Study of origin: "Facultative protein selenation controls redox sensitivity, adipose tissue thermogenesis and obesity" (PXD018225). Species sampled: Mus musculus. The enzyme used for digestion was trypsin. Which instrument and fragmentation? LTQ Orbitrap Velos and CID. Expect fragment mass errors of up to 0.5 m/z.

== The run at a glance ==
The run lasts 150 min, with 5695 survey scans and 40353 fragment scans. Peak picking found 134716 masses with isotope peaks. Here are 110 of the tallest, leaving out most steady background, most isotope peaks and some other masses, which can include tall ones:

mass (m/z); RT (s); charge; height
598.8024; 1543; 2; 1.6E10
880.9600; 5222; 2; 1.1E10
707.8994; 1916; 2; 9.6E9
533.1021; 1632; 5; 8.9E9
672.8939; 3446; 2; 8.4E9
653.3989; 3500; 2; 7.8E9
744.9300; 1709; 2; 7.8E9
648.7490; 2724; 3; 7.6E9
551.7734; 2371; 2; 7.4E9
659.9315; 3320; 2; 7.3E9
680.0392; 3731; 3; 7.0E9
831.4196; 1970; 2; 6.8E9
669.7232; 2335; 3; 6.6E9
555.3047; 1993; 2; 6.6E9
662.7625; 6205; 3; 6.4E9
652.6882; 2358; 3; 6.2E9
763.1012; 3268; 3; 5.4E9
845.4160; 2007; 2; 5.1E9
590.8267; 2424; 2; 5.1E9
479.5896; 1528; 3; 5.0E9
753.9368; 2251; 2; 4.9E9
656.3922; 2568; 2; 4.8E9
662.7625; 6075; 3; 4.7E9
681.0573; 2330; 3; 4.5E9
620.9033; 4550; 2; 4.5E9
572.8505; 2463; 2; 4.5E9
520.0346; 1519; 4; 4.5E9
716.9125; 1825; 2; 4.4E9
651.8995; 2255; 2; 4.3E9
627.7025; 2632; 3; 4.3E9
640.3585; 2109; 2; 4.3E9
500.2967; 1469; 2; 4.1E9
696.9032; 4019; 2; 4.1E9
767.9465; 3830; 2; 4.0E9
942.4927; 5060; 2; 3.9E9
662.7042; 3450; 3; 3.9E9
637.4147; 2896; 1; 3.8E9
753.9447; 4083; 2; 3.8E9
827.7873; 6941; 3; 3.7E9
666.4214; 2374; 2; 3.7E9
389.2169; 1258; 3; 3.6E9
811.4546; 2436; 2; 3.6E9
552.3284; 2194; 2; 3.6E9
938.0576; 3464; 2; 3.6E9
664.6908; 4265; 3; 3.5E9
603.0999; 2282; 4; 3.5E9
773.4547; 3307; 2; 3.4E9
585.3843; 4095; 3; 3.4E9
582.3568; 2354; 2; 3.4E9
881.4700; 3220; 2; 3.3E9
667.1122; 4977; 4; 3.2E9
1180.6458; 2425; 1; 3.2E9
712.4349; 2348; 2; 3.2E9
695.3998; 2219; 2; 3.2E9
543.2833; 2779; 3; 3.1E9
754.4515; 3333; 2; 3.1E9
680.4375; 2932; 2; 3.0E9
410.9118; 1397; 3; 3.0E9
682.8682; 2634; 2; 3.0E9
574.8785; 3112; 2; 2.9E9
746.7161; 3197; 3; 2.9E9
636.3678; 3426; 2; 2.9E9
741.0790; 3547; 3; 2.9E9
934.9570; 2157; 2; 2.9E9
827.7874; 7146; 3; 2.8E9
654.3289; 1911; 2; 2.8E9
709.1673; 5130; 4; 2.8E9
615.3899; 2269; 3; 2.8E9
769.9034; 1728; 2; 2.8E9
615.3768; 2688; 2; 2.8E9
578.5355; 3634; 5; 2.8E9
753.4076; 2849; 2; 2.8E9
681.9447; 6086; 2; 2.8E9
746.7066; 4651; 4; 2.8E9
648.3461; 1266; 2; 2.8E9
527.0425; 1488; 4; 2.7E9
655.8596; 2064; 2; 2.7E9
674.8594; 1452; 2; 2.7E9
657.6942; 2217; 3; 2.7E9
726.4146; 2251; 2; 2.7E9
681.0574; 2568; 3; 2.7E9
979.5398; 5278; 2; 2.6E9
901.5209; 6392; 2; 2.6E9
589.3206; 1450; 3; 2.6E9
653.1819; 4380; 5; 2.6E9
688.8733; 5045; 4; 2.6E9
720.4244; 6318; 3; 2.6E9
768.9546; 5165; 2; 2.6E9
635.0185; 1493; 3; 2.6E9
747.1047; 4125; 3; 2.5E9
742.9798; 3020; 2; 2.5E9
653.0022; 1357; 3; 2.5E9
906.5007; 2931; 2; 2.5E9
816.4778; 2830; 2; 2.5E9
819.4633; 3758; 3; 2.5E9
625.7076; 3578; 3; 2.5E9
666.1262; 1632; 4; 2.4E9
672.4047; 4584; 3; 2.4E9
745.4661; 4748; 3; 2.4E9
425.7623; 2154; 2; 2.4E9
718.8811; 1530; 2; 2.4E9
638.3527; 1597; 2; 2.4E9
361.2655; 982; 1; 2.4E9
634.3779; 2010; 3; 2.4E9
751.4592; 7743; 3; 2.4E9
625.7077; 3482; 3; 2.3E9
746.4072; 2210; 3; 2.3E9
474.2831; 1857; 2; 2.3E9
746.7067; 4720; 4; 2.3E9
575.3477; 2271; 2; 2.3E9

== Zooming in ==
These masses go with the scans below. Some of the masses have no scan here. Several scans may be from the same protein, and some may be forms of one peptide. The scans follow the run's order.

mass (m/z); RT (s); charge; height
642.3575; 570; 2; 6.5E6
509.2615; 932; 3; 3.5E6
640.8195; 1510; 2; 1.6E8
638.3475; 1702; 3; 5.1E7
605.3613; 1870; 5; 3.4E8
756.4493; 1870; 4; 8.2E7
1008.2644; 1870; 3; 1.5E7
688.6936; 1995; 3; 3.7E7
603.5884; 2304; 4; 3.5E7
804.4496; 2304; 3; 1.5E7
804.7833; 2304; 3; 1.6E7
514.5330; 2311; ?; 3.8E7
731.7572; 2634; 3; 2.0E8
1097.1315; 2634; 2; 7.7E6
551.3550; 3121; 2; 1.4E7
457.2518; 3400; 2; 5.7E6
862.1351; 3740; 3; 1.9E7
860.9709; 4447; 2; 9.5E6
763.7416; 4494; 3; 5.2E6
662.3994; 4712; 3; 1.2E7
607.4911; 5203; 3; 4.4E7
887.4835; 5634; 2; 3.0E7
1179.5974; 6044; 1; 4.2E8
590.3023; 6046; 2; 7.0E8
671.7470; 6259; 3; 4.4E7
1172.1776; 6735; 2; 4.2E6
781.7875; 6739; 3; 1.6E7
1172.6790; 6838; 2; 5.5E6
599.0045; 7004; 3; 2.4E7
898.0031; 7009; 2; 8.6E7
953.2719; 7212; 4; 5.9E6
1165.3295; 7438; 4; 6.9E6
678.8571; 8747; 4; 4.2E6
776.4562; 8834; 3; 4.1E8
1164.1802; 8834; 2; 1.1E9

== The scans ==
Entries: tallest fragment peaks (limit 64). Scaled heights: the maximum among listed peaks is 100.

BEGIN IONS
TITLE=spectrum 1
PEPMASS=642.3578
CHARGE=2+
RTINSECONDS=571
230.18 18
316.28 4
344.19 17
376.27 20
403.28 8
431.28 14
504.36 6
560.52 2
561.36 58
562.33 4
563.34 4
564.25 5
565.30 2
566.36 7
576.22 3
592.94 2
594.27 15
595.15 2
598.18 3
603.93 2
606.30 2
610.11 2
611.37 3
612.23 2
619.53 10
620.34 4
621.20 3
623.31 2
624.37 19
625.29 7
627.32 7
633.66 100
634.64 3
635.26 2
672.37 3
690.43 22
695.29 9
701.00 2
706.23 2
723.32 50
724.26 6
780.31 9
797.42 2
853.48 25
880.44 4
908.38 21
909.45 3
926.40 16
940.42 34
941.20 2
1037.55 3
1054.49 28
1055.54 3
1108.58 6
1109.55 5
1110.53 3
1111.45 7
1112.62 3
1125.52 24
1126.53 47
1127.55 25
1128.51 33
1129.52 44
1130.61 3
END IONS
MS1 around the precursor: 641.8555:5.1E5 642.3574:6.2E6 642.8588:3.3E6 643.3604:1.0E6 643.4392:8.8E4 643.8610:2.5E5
Peak assignments:
* 316.28 = a1
* 344.19 = b1
* 376.27 = y1
* 403.28 = a2
* 431.28 = b2
* 504.36 = y2
* 561.36 = y3
* 562.33 = y3 isotope
* 566.36 = a3
* 576.22 = b3-H2O
* 594.27 = b3
* 595.15 = b3 isotope
* 633.66 = parent-H2O++
* 672.37 = y4-H2O
* 690.43 = y4
* 695.29 = a4
* 706.23 = b4-NH3
* 723.32 = b4
* 724.26 = b4 isotope
* 780.31 = b5
* 853.48 = y5
* 880.44 = a6
* 908.38 = b6
* 909.45 = b6 isotope
* 940.42 = y6
Peptide candidates:
* (tmt)-NSYEGQK(tmt): 99%
Protein: Trimethyllysine dioxygenase, mitochondrial (Tmlhe, Q91ZE0)

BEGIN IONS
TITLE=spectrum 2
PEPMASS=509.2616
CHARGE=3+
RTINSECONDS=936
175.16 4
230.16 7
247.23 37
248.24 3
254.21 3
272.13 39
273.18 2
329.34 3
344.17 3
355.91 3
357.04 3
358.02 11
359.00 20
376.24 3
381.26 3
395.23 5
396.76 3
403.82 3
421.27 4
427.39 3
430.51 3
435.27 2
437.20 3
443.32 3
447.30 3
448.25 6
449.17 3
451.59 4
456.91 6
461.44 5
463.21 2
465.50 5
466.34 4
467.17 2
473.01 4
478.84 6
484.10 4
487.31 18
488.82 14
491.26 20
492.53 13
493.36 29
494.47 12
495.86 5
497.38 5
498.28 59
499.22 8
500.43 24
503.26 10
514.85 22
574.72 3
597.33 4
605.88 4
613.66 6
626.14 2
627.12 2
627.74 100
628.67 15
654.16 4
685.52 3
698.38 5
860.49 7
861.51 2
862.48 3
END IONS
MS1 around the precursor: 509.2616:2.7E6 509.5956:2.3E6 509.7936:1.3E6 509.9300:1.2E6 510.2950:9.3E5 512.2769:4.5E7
Peak assignments:
* 175.16 = y1
* 272.13 = y2
* 358.02 = y6++ or b3++
* 498.28 = y4
* 499.22 = y4 isotope
* 503.26 = parent-H2O+++
* 514.85 = b6++
* 627.74 = b8++
Peptide candidates:
* (tmt)-RC(nem)TPTDPEPR: 90%
Protein: Alpha-1-syntrophin (Snta1, Q61234)

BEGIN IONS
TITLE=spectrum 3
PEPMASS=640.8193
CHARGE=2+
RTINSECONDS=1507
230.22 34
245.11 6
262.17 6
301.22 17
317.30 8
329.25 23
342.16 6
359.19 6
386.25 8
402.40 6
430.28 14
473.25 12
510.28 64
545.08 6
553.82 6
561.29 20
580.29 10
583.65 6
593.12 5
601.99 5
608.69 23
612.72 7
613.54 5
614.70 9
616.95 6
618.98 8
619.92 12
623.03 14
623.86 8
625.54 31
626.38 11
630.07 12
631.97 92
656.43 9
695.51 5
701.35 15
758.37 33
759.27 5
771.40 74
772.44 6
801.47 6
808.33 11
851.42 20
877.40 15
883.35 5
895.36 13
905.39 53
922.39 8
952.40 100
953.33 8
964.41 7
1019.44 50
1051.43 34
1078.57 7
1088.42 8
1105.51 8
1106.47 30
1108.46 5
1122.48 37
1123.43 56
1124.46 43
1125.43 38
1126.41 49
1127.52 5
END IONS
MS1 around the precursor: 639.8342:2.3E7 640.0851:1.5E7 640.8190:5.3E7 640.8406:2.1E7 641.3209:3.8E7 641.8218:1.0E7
Peak assignments:
* 245.11 = y2-NH3
* 262.17 = y2
* 301.22 = a1
* 329.25 = b1
* 359.19 = y3-NH3
* 386.25 = b2
* 473.25 = b3
* 580.29 = y5
* 631.97 = parent-H2O++
* 701.35 = b4
* 758.37 = b5
* 759.27 = b5 isotope
* 808.33 = y6
* 877.40 = y7-H2O or a6
* 895.36 = y7
* 905.39 = b6
* 952.40 = y8
* 953.33 = y8 isotope
* 1019.44 = b7
* 1078.57 = a8
* 1088.42 = b8-H2O
* 1106.47 = b8
Peptide candidates:
* (tmt)-VGSC(nem)GFNSR: 99%
Protein: Long-chain fatty acid transport protein 1 (Slc27a1, Q60714)

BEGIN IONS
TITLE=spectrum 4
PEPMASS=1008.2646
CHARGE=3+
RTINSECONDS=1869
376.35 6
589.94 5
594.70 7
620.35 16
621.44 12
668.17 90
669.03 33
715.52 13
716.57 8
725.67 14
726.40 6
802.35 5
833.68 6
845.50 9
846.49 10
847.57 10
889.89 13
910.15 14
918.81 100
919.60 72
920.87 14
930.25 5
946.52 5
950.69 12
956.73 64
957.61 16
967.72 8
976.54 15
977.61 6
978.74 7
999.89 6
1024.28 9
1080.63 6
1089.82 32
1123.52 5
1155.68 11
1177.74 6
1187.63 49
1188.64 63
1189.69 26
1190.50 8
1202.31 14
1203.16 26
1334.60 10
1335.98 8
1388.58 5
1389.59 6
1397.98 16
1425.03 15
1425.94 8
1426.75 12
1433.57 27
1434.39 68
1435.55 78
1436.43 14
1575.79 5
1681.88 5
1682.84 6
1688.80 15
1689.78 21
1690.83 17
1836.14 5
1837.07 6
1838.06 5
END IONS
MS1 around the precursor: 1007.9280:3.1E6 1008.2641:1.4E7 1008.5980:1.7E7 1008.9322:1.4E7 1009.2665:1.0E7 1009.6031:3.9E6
Peak assignments:
* 376.35 = y1
* 620.35 = y3
* 668.17 = y5++
* 715.52 = b2
* 725.67 = y6++
* 726.40 = y13+++
* 833.68 = y8++
* 846.49 = b3
* 889.89 = y9++
* 918.81 = y10++
* 976.54 = y11++
* 1187.63 = b6
* 1202.31 = b13++
* 1334.60 = y5
* 1426.75 = b9-H2O
* 1688.80 = b11
* 1836.14 = y10
* 1837.07 = y10 isotope
Peptide candidates:
* (tmt)-QK(tmt)MPEDGLSEDK(tmt)K(tmt)PFK(tmt): 99%
Protein: Caldesmon 1 (Cald1, D3Z6I7)

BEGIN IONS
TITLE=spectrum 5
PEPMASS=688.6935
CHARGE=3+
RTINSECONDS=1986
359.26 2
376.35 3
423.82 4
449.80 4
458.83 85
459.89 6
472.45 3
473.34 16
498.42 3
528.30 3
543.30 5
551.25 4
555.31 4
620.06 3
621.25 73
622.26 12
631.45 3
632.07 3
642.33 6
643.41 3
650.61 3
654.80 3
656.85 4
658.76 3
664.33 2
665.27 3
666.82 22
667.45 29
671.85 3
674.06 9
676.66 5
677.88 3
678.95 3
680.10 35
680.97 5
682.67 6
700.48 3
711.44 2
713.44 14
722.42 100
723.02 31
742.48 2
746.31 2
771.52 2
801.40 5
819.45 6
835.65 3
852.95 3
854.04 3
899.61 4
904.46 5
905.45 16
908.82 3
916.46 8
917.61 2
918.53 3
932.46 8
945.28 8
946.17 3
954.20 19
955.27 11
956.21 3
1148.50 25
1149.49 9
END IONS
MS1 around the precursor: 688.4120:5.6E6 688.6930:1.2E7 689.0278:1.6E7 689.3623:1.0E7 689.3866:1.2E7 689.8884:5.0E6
Peak assignments:
* 359.26 = b1
* 458.83 = y9++
* 555.31 = y5-NH3
* 621.25 = b3
* 622.26 = b3 isotope
* 642.33 = y6-NH3
* 643.41 = y6-NH3 isotope
* 674.06 = y13++
* 713.44 = y14-H2O++
* 722.42 = y14++
* 801.40 = b5-H2O
* 819.45 = b5
* 916.46 = y9
* 917.61 = y9 isotope
* 932.46 = b6
* 1148.50 = b8
* 1149.49 = b8 isotope
Peptide candidates:
* (tmt)-EFDPTITDGSLSGPSRR: 90%
Protein: Caldesmon 1 (Cald1, D3Z6I7)

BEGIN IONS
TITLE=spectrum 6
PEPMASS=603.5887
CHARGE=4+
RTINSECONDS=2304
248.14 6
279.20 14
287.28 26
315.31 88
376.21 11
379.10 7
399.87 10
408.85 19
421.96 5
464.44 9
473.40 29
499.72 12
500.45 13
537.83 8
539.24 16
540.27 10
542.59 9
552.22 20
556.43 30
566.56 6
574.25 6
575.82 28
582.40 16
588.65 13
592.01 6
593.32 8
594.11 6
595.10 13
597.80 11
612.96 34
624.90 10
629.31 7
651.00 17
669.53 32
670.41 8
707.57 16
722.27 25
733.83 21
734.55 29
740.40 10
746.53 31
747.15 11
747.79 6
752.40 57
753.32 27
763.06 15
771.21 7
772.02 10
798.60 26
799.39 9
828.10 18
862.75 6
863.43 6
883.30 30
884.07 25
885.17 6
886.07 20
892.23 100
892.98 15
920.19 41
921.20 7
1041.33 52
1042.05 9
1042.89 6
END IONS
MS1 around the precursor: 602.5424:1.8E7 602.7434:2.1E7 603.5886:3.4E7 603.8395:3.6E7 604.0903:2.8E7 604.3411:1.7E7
Peak assignments:
* 287.28 = y4++
* 315.31 = b3++
* 379.10 = b4++
* 408.85 = y6++
* 473.40 = y7++
* 499.72 = b6++
* 537.83 = y8++
* 556.43 = b7++ or y4-NH3
* 612.96 = b8++
* 629.31 = b3
* 651.00 = y10++
* 669.53 = b9++
* 707.57 = y11++
* 733.83 = b10++
* 740.40 = b4-NH3
* 746.53 = b16+++
* 798.60 = b11++
* 828.10 = y13++
* 862.75 = b12++
* 892.23 = y14++
* 920.19 = b13++
* 1041.33 = b15++
Peptide candidates:
* (tmt)-RQDQLQLLIEEQDLERR: 99%
Protein: EH domain binding protein 1-like 1 (Ehbp1l1, E9QP49)

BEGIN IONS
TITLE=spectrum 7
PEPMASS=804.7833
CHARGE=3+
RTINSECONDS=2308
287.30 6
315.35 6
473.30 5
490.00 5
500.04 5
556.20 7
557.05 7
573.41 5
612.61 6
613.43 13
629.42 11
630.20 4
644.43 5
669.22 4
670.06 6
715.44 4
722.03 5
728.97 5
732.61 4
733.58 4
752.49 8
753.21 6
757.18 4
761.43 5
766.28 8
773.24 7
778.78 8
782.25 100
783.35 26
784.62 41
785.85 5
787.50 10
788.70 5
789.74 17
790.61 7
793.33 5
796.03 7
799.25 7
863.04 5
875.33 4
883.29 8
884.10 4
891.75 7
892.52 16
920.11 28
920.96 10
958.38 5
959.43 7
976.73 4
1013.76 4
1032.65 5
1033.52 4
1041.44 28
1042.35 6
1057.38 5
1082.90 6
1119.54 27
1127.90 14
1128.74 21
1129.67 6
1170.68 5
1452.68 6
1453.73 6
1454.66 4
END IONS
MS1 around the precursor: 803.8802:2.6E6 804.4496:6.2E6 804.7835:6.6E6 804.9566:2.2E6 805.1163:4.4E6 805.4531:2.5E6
Peak assignments:
* 287.30 = y4++
* 315.35 = b3++
* 473.30 = y7++
* 573.41 = y4
* 629.42 = b3
* 789.74 = b11-H2O++
* 883.29 = y14-H2O++ or y14-NH3++
* 920.11 = b13++
* 976.73 = b14++
* 1013.76 = y16++
* 1041.44 = b15++
* 1119.54 = b16++
Peptide candidates:
* (tmt)-RQDQLQLLIEEQDLERR as its M+1 isotope: 80%
* (tmt)-RQDQLQ(deam)LLIEEQDLERR: 10%
* (tmt)-RQDQ(deam)LQLLIEEQDLERR: 5%
Deamidation and a 13C precursor both add about 1 Da.
Protein: EH domain binding protein 1-like 1 (Ehbp1l1, E9QP49)

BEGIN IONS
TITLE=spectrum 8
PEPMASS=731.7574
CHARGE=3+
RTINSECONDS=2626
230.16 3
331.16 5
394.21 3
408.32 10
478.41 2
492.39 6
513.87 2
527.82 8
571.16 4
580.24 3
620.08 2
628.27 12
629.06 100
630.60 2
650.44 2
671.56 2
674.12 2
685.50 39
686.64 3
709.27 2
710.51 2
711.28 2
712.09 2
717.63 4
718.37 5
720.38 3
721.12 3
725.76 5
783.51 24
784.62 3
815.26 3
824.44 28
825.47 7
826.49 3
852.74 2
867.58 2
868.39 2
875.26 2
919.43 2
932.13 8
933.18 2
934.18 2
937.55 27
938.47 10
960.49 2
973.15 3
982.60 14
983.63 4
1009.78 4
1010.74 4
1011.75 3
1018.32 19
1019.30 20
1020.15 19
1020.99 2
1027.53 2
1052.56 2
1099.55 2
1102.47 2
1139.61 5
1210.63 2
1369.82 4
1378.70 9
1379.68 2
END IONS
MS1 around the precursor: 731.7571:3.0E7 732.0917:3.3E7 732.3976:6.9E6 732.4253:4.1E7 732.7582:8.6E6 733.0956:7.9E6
Peak assignments:
* 331.16 = y3
* 408.32 = b3++
* 492.39 = b5++
* 527.82 = b6++
* 628.27 = y6
* 629.06 = b8++
* 685.50 = b9++
* 783.51 = b11++
* 824.44 = y8
* 825.47 = y8 isotope
* 867.58 = b13++
* 932.13 = b14++
* 937.55 = y9
* 938.47 = y9 isotope
* 960.49 = b15++
* 983.63 = b5
* 1052.56 = y10
* 1139.61 = y11
* 1210.63 = y12
* 1369.82 = b9
* 1378.70 = y14
* 1379.68 = y14 isotope
Peptide candidates:
* (tmt)-PMK(tmt)PAASDLPVPAEGVR: 99%
Protein: Caldesmon 1 (Cald1, D3Z6I7)

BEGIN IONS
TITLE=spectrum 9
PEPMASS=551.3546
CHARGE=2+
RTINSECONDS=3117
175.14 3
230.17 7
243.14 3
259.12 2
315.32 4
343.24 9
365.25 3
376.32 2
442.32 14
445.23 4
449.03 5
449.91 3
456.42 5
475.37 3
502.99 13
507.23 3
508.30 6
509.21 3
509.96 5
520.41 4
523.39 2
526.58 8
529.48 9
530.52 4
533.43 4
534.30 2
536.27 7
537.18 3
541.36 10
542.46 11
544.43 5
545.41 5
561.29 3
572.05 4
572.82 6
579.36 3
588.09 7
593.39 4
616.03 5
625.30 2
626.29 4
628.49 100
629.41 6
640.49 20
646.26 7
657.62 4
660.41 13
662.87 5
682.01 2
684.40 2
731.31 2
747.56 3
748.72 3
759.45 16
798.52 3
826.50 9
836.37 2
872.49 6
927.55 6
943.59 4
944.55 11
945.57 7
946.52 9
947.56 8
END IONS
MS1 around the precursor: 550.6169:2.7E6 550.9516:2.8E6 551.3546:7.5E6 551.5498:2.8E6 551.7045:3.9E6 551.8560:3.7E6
Peak assignments:
* 175.14 = y1
* 259.12 = y2-NH3
* 315.32 = a1
* 343.24 = b1
* 442.32 = b2
* 445.23 = y3-NH3
* 523.39 = b3-H2O
* 541.36 = b3
* 542.46 = parent-H2O++
* 561.29 = y4
* 640.49 = b4
* 660.41 = y5
* 759.45 = y6
* 798.52 = a5
* 826.50 = b5
* 927.55 = b6
Peptide candidates:
* (tmt)-LVVVWTR: 99%
Protein: EH domain binding protein 1-like 1 (Ehbp1l1, E9QP49) (or a close relative)

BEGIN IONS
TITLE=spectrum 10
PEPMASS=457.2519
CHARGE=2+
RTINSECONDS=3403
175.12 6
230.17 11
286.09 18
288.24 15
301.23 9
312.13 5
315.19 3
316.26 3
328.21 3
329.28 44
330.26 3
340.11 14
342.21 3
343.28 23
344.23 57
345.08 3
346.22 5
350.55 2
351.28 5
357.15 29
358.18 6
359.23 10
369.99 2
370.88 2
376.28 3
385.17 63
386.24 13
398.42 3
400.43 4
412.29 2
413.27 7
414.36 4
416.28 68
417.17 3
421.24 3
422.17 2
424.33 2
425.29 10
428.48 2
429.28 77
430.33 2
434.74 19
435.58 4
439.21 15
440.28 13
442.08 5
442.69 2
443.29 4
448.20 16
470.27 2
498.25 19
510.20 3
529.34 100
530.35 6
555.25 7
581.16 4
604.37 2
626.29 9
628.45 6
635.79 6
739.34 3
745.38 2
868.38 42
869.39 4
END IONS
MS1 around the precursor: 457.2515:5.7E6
Peak assignments:
* 175.12 = y1
* 288.24 = y2 or b2
* 328.21 = b3-NH3
* 425.29 = b4-NH3
* 442.08 = b4
* 448.20 = parent-H2O++
* 626.29 = b6 or y6
* 739.34 = b7
Peptide candidates:
* (ac)-MNGPALLR: 40%
* (ac)-MNGPLALR: 5%
Two adjacent residues could be the other way round.
Protein: Isoform 2 of Lymphocyte-specific protein 1 (Lsp1, P19973-2), if the peptide is right

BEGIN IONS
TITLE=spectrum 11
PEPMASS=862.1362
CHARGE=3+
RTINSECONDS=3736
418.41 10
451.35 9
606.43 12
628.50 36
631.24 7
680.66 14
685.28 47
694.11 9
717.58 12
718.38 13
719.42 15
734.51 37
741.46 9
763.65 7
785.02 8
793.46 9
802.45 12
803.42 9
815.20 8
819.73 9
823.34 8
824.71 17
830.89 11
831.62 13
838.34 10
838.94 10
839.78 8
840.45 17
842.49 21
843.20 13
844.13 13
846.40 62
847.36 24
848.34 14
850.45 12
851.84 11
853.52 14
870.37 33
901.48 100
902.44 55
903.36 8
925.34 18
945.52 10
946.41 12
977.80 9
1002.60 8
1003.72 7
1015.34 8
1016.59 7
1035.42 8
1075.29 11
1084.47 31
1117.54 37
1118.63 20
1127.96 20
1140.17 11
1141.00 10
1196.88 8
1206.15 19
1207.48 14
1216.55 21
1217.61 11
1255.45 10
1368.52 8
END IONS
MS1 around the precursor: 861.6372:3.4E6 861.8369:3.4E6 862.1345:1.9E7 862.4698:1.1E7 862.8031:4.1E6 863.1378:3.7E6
Peak assignments:
* 606.43 = b4
* 628.50 = b11++
* 631.24 = y7
* 694.11 = y16++
* 718.38 = y8
* 734.51 = b13++
* 802.45 = b6
* 842.49 = y19++
* 846.40 = y10
* 847.36 = y10 isotope
* 870.37 = b16++
* 901.48 = b7
* 902.44 = b7 isotope
* 945.52 = y11
* 977.80 = b19++
* 1002.60 = y12
* 1075.29 = b22-H2O++
* 1084.47 = b22++
* 1117.54 = y13
* 1118.63 = y13 isotope
* 1127.96 = b23++
* 1216.55 = y14
* 1217.61 = y14 isotope
* 1255.45 = b11
Peptide candidates:
* (tmt)-SSTTPVVPAEGLVN(deam)GVGASGGVSGVR: 90%
Protein: EH domain binding protein 1-like 1 (Ehbp1l1, E9QP49)

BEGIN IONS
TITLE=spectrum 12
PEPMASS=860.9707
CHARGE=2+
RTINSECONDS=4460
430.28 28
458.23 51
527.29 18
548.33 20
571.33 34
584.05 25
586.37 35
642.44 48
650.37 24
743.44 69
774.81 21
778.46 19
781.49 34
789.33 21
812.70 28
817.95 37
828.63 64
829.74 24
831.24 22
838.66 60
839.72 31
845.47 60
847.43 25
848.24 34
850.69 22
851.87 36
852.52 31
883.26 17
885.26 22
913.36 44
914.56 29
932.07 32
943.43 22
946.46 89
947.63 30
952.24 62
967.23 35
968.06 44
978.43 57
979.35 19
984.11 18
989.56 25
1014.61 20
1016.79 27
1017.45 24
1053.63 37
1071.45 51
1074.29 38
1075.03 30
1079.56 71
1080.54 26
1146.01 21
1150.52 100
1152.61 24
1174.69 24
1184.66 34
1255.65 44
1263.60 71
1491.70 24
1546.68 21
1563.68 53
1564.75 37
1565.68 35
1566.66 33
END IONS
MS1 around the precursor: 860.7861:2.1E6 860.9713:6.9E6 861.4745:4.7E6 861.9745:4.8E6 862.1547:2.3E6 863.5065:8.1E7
Peak assignments:
* 430.28 = a1
* 458.23 = b1
* 571.33 = b2
* 642.44 = b3
* 650.37 = y5
* 743.44 = b4
* 778.46 = y6
* 847.43 = y7-H2O
* 851.87 = parent-H2O++
* 943.43 = b6
* 978.43 = y8
* 979.35 = y8 isotope
* 1071.45 = b7
* 1079.56 = y9
* 1080.54 = y9 isotope
* 1150.52 = y10
* 1184.66 = b8
* 1255.65 = b9
* 1263.60 = y11
* 1546.68 = b11
Peptide candidates:
* (tmt)-C(nem)LATLSQIAYQR: 99%
Protein: Caldesmon 1 (Cald1, D3Z6I7)

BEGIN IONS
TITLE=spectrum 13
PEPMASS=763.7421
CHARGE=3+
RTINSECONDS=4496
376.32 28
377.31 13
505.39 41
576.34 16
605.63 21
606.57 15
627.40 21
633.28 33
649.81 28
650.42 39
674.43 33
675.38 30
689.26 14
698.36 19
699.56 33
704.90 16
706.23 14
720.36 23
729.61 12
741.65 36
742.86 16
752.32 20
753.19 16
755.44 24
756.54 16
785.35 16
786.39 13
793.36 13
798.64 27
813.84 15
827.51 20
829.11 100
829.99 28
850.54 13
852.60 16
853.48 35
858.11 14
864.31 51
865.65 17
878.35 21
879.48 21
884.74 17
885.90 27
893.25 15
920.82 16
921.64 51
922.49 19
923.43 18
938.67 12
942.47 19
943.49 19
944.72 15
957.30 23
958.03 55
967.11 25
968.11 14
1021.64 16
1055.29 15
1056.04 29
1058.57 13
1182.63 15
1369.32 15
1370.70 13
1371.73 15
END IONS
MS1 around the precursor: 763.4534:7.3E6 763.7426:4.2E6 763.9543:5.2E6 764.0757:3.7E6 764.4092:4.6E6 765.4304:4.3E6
Peak assignments:
* 376.32 = y1
* 505.39 = y2
* 633.28 = y3
* 649.81 = b9++
* 674.43 = y8++
* 699.56 = b5
* 827.51 = b6
* 829.11 = b12++
* 852.60 = y11++
* 878.35 = y5
* 893.25 = b13++
* 938.67 = y13++
* 942.47 = b7
Peptide candidates:
* (tmt)-AITALQDQC(nem)LNMQEK(tmt): 90%
Protein: Nesprin-1 (Syne1, Q6ZWR6)

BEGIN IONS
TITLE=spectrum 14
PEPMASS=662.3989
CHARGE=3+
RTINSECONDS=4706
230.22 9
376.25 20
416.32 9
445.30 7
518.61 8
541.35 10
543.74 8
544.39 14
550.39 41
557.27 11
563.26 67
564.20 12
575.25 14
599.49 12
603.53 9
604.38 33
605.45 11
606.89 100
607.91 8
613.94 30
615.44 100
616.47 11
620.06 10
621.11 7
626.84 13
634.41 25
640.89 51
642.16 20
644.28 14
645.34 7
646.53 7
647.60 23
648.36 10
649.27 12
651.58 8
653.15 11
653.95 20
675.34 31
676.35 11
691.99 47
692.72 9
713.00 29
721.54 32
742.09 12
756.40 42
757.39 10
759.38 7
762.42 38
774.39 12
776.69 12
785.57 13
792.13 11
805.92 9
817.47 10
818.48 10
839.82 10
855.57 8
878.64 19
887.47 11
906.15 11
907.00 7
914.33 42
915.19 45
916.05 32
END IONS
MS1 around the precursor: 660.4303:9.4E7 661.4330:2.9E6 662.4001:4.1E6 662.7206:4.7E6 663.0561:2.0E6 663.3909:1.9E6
Peak assignments:
* 416.32 = b1
* 445.30 = y3-NH3
* 544.39 = b2
* 613.94 = b6++
* 615.44 = y8++
* 721.54 = y10++
* 756.40 = b4
* 757.39 = b4 isotope
* 759.38 = y6
* 762.42 = b9++
* 785.57 = y11++
* 906.15 = b11++
Peptide candidates:
* (tmt)-WQPDK(tmt)LVVVWTR: 99%
Protein: EH domain binding protein 1-like 1 (Ehbp1l1, E9QP49) (or a close relative)

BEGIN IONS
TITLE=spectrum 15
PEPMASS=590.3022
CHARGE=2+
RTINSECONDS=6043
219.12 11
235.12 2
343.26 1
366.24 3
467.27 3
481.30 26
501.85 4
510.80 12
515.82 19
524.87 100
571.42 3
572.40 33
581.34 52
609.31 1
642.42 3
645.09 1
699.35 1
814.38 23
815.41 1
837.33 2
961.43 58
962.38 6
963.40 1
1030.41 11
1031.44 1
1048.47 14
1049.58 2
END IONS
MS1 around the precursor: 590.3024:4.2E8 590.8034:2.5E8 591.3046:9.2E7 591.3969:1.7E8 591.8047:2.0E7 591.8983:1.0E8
Peak assignments:
* 219.12 = y2
* 343.26 = b1
* 366.24 = y3
* 481.30 = y4
* 571.42 = b2
* 581.34 = parent-H2O++
* 609.31 = y6
* 642.42 = b3
* 699.35 = b4
* 814.38 = b5
* 815.41 = b5 isotope
* 837.33 = y7
* 961.43 = b6
* 962.38 = b6 isotope
* 1030.41 = b7-H2O
* 1048.47 = b7
* 1049.58 = b7 isotope
Peptide candidates:
* (tmt)-IC(nem)AGDFSL: 99%
Protein: Long-chain fatty acid transport protein 1 (Slc27a1, Q60714)

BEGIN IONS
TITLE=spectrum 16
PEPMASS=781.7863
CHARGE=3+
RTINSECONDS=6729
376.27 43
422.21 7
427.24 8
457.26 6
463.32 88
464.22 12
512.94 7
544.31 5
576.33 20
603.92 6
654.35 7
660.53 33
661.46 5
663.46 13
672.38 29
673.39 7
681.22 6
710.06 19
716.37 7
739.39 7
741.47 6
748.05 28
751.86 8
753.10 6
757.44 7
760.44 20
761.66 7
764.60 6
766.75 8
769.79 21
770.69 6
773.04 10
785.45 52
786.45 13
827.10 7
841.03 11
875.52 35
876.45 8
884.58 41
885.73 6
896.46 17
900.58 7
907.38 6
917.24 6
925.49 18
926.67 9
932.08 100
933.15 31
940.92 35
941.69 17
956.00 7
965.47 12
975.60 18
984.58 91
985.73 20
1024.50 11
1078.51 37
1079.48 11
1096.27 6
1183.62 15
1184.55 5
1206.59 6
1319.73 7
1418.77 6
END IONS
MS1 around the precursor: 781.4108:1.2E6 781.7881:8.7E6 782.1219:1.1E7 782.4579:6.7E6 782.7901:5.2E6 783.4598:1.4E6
Peak assignments:
* 376.27 = y1
* 457.26 = b2
* 463.32 = y2
* 464.22 = y2 isotope
* 512.94 = y7++
* 544.31 = b3
* 576.33 = y3
* 603.92 = b9++
* 654.35 = b4-H2O
* 660.53 = b10++
* 663.46 = y4
* 672.38 = b4
* 673.39 = b4 isotope
* 710.06 = b11++
* 757.44 = a5
* 760.44 = y5-H2O
* 785.45 = b5
* 786.45 = b5 isotope
* 841.03 = b13++
* 875.52 = b14-H2O++
* 884.58 = b14++
* 900.58 = y14++
* 907.38 = y6-H2O
* 925.49 = y6
* 926.67 = y6 isotope
* 932.08 = b15-H2O++
* 940.92 = b15++
* 975.60 = b16-H2O++
* 984.58 = b16++
* 1024.50 = y7
* 1078.51 = b8
* 1079.48 = b8 isotope
* 1206.59 = b9
* 1319.73 = b10
* 1418.77 = b11
Peptide candidates:
* (tmt)-NLSQLPPVQIVM(ox)DSLSK(tmt): 99%
Protein: Hydroxyacid-oxoacid transhydrogenase, mitochondrial (Adhfe1, Q8R0N6)

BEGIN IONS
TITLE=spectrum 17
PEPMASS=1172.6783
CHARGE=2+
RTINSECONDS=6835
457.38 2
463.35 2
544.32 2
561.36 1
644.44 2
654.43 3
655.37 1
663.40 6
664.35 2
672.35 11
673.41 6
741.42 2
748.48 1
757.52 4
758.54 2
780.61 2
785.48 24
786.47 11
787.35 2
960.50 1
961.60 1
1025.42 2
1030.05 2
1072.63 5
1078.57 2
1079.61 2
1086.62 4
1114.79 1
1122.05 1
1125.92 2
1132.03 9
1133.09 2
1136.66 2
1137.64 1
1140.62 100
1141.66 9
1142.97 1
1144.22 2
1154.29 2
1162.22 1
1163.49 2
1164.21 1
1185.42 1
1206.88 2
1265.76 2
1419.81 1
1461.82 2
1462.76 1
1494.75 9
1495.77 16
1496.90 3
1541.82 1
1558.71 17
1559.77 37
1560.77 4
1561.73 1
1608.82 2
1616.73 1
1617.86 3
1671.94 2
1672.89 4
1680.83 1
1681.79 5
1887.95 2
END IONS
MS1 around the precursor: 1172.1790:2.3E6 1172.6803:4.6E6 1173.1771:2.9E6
Peak assignments:
* 544.32 = b3
* 654.43 = b4-H2O
* 663.40 = y4
* 664.35 = y4 isotope
* 672.35 = b4
* 673.41 = b4 isotope
* 757.52 = a5
* 785.48 = b5
* 786.47 = b5 isotope
* 1558.71 = y12
Peptide candidates:
* (tmt)-NLSQLPPVQIVM(ox)DSLSK(tmt) as its M+1 isotope: 99%
Protein: Hydroxyacid-oxoacid transhydrogenase, mitochondrial (Adhfe1, Q8R0N6)

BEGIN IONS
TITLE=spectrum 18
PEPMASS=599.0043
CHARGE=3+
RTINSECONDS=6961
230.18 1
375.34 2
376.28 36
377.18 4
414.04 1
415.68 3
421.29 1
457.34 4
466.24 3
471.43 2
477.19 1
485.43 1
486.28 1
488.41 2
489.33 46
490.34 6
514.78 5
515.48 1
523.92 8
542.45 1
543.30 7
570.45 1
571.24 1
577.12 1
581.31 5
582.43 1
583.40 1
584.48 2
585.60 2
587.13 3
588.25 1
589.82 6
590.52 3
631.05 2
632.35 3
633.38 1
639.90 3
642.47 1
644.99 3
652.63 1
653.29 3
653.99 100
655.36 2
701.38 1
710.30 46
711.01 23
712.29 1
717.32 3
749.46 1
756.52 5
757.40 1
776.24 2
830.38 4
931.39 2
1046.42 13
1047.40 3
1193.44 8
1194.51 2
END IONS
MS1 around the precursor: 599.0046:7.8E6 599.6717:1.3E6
Peak assignments:
* 376.28 = y1
* 377.18 = y1 isotope
* 457.34 = b5-H2O++
* 466.24 = b5++
* 489.33 = y2
* 490.34 = y2 isotope
* 514.78 = b6-H2O++
* 523.92 = b6++
* 584.48 = y3-H2O
* 644.99 = b8-H2O++
* 653.99 = b8++
* 710.30 = b9++
* 717.32 = b3
* 830.38 = b4
* 931.39 = b5
* 1046.42 = b6
* 1047.40 = b6 isotope
* 1193.44 = b7
* 1194.51 = b7 isotope
Peptide candidates:
* (tmt)-C(nem)MQLTDFILK(tmt): 99%
Protein: Large ribosomal subunit protein eL14 (Rpl14, Q9CR57)

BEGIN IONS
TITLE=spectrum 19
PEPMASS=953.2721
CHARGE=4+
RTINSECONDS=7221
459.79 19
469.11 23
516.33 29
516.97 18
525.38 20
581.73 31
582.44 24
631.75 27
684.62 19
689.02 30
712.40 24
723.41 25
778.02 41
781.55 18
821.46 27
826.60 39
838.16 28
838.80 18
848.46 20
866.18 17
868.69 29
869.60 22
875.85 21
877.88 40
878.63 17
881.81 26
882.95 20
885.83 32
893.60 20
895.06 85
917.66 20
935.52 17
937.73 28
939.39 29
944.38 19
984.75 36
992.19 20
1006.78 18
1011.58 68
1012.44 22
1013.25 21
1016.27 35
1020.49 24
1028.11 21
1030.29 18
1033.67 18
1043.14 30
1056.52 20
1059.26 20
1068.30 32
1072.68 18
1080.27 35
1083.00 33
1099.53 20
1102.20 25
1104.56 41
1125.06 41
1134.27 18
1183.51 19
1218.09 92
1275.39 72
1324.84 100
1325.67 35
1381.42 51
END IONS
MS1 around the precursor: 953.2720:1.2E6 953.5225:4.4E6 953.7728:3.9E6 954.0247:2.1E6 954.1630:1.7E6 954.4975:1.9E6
Peak assignments:
* 469.11 = b6++ or b2-NH3
* 525.38 = b7++
* 581.73 = b8++
* 689.02 = b10++
* 712.40 = b4
* 723.41 = y4
* 781.55 = b12++
* 826.60 = y12++
* 838.80 = b13++
* 895.06 = b14++
* 1011.58 = y15++
* 1016.27 = b16++
* 1033.67 = y25+++
* 1068.30 = y16++
* 1080.27 = b17++
* 1125.06 = y17++
* 1218.09 = y19++
* 1275.39 = y20++
* 1324.84 = y21++
* 1381.42 = y22++
Peptide candidates:
* (tmt)-QQILHSIIVDGQNLLEQGQVDDREEFSLK(tmt): 90%
Protein: Nesprin-1 (Syne1, Q6ZWR6)

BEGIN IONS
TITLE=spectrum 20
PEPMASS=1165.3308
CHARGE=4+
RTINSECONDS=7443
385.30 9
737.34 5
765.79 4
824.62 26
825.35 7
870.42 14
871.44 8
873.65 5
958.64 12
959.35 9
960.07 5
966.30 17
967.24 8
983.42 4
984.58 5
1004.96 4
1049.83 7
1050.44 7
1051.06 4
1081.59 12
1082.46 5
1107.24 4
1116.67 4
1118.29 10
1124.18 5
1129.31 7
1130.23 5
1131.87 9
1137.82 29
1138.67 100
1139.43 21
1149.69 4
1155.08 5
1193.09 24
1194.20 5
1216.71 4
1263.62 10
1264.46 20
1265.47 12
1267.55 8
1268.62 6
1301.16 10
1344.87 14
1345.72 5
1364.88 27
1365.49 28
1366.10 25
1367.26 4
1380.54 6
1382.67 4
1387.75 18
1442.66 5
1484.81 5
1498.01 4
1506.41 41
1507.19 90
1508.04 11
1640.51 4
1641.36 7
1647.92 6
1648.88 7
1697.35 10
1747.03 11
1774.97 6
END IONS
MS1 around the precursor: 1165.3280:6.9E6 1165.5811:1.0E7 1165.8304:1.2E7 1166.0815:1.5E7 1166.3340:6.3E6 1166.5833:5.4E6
Peak assignments:
* 385.30 = y3
* 824.62 = y15++
* 870.42 = y7
* 871.44 = y7 isotope
* 873.65 = b13++
* 958.64 = b15++
* 983.42 = y8
* 1129.31 = b17++
* 1267.55 = y11
* 1268.62 = y11 isotope
* 1647.92 = y15
* 1648.88 = y15 isotope
Peptide candidates:
* (tmt)-VNEDTMEPLRDSEGLC(nem)IPC(nem)QP(ox)GEPGLLVGQINQQDPLR as its M+2 isotope: 55%
* (tmt)-VNEDTM(ox)EPLRDSEGLC(nem)IPC(nem)QPGEPGLLVGQINQQDPLR as its M+2 isotope: 15%
* (tmt)-VNEDTMEPLRDSEGLC(nem)IP(ox)C(nem)QPGEPGLLVGQINQQDPLR as its M+2 isotope: 5%
Positional isomers that this scan does not fully resolve.
Protein: Long-chain fatty acid transport protein 1 (Slc27a1, Q60714), if the peptide is right

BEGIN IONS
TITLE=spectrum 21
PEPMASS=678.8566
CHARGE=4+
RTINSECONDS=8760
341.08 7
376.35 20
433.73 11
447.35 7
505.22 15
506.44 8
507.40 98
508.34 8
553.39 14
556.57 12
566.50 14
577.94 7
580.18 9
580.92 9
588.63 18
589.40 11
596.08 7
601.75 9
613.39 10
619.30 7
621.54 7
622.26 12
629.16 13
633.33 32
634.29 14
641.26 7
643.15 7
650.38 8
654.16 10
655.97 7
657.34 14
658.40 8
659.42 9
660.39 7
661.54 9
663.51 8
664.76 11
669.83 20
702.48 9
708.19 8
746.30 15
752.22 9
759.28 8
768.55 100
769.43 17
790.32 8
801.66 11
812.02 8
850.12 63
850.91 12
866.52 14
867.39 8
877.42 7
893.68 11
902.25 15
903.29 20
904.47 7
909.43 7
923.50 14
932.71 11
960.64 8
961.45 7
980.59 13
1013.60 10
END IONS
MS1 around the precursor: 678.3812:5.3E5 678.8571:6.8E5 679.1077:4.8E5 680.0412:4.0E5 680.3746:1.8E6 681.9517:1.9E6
Peak assignments:
* 505.22 = y4
* 507.40 = b7++
* 553.39 = b3
* 633.33 = y5
* 634.29 = y5 isotope
* 663.51 = b4-H2O
* 746.30 = y6
* 768.55 = y13++
* 850.12 = y14++
* 866.52 = b6
* 867.39 = b6 isotope
* 902.25 = b14++
* 909.43 = y7
* 923.50 = y15++
* 980.59 = y16++ or y8
* 1013.60 = b7
Peptide candidates:
* (tmt)-LPLQANFYPMPVMAYIQDSQR as its M+1 isotope: 99%
Protein: Alpha-mannosidase 2x (Man2a2, Q8BRK9)

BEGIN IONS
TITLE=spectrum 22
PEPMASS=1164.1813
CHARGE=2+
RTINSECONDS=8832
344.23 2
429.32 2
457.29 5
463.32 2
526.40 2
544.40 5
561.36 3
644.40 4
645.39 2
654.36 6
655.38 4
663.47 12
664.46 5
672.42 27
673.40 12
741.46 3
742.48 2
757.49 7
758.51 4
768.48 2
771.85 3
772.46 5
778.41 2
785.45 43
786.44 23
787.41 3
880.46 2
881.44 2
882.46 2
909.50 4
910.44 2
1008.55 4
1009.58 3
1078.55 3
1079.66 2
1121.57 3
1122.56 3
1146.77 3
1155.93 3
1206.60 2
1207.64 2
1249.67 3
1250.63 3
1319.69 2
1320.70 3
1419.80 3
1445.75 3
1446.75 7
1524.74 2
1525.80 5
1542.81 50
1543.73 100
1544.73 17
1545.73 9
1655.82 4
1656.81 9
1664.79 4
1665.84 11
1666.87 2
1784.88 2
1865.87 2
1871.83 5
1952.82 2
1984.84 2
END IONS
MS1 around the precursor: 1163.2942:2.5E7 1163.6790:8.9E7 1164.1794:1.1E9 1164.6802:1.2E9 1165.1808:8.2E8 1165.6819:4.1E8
Against scan 16, this peptide measures about 15.99 Da lighter. The peaks in common include that scan's b3, b4, b5, b8, b9, b10, y2 and y4. Moved by the same mass: that scan's y6 to 909.50, y7 to 1008.55.
Peak assignments:
* 344.23 = b1
* 429.32 = a2
* 457.29 = b2
* 463.32 = y2
* 526.40 = b3-H2O
* 544.40 = b3
* 561.36 = y8++
* 644.40 = a4
* 654.36 = b4-H2O
* 663.47 = y4
* 664.46 = y4 isotope
* 672.42 = b4
* 673.40 = b4 isotope
* 757.49 = a5
* 768.48 = b5-NH3
* 771.85 = y12++
* 778.41 = y5
* 785.45 = b5
* 786.44 = b5 isotope
* 882.46 = b6
* 909.50 = y6
* 910.44 = y6 isotope
* 1008.55 = y7
* 1009.58 = y7 isotope
* 1078.55 = b8
* 1079.66 = b8 isotope
* 1121.57 = y8
* 1206.60 = b9
* 1249.67 = y9
* 1319.69 = b10
* 1445.75 = y11
* 1525.80 = y12-NH3
* 1542.81 = y12
* 1655.82 = y13
* 1664.79 = b13
Peptide candidates:
* (tmt)-NLSQLPPVQIVMDSLSK(tmt): 99%
Protein: Hydroxyacid-oxoacid transhydrogenase, mitochondrial (Adhfe1, Q8R0N6)

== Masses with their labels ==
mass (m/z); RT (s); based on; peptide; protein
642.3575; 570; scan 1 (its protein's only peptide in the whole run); (tmt)-NSYEGQK(tmt); Tmlhe (rests on one peptide)
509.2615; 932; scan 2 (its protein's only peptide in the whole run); (tmt)-RC(nem)TPTDPEPR; Snta1 (rests on one peptide)
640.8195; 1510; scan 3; (tmt)-VGSC(nem)GFNSR; Slc27a1
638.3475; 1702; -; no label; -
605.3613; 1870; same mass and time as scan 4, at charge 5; (tmt)-QK(tmt)MPEDGLSEDK(tmt)K(tmt)PFK(tmt); Cald1
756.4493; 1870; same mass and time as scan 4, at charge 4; (tmt)-QK(tmt)MPEDGLSEDK(tmt)K(tmt)PFK(tmt); Cald1
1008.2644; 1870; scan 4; (tmt)-QK(tmt)MPEDGLSEDK(tmt)K(tmt)PFK(tmt); Cald1
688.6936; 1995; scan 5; (tmt)-EFDPTITDGSLSGPSRR; Cald1
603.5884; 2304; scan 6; (tmt)-RQDQLQLLIEEQDLERR; Ehbp1l1
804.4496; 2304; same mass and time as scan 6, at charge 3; (tmt)-RQDQLQLLIEEQDLERR; Ehbp1l1
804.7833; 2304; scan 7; (tmt)-RQDQLQLLIEEQDLERR as its M+1 isotope (uncertain); Ehbp1l1
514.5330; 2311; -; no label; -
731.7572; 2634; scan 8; (tmt)-PMK(tmt)PAASDLPVPAEGVR; Cald1
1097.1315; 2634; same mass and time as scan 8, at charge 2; (tmt)-PMK(tmt)PAASDLPVPAEGVR; Cald1
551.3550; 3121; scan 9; (tmt)-LVVVWTR; Ehbp1l1 (or a close relative)
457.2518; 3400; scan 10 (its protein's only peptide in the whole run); (ac)-MNGPALLR (only a guess); Lsp1, if the peptide is right (rests on one peptide)
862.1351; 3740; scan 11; (tmt)-SSTTPVVPAEGLVN(deam)GVGASGGVSGVR; Ehbp1l1
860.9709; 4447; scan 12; (tmt)-C(nem)LATLSQIAYQR; Cald1
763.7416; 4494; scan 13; (tmt)-AITALQDQC(nem)LNMQEK(tmt); Syne1
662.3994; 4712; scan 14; (tmt)-WQPDK(tmt)LVVVWTR; Ehbp1l1 (or a close relative)
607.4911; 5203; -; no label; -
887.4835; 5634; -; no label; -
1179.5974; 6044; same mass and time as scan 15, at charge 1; (tmt)-IC(nem)AGDFSL; Slc27a1
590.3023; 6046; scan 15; (tmt)-IC(nem)AGDFSL; Slc27a1
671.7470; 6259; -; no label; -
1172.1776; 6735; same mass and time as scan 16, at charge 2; (tmt)-NLSQLPPVQIVM(ox)DSLSK(tmt); Adhfe1
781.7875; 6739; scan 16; (tmt)-NLSQLPPVQIVM(ox)DSLSK(tmt); Adhfe1
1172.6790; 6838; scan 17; (tmt)-NLSQLPPVQIVM(ox)DSLSK(tmt) as its M+1 isotope; Adhfe1
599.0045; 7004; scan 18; (tmt)-C(nem)MQLTDFILK(tmt); Rpl14
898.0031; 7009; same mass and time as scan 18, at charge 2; (tmt)-C(nem)MQLTDFILK(tmt); Rpl14
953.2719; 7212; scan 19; (tmt)-QQILHSIIVDGQNLLEQGQVDDREEFSLK(tmt); Syne1
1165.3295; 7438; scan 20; (tmt)-VNEDTMEPLRDSEGLC(nem)IPC(nem)QP(ox)GEPGLLVGQINQQDPLR as its M+2 isotope (uncertain); Slc27a1, if the peptide is right
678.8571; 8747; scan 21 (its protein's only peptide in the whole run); (tmt)-LPLQANFYPMPVMAYIQDSQR as its M+1 isotope; Man2a2 (rests on one peptide)
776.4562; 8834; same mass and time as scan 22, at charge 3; (tmt)-NLSQLPPVQIVMDSLSK(tmt); Adhfe1
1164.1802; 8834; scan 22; (tmt)-NLSQLPPVQIVMDSLSK(tmt); Adhfe1

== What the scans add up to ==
- Scans 3 and 15: 2 peptides of Long-chain fatty acid transport protein 1 (Slc27a1, Q60714). These scans cover residues 403-411 and 639-646 of its 646 residues. Scan 20 may belong here too.
- Scans 4, 5, 8 and 12: 4 peptides of Caldesmon 1 (Cald1, D3Z6I7). These scans cover residues 12-23, 114-130, 382-397 and 455-471 of its 554 residues.
- Scans 6, 7, 9, 11 and 14: 4 peptides of EH domain binding protein 1-like 1 (Ehbp1l1, E9QP49). These scans cover residues 35-46, 1416-1441 and 1616-1632 of its 1718 residues. 2 of the peptides could also come from a close relative.
- Scans 13 and 19: 2 peptides of Nesprin-1 (Syne1, Q6ZWR6). These scans cover residues 5294-5308 and 7511-7539 of its 8799 residues.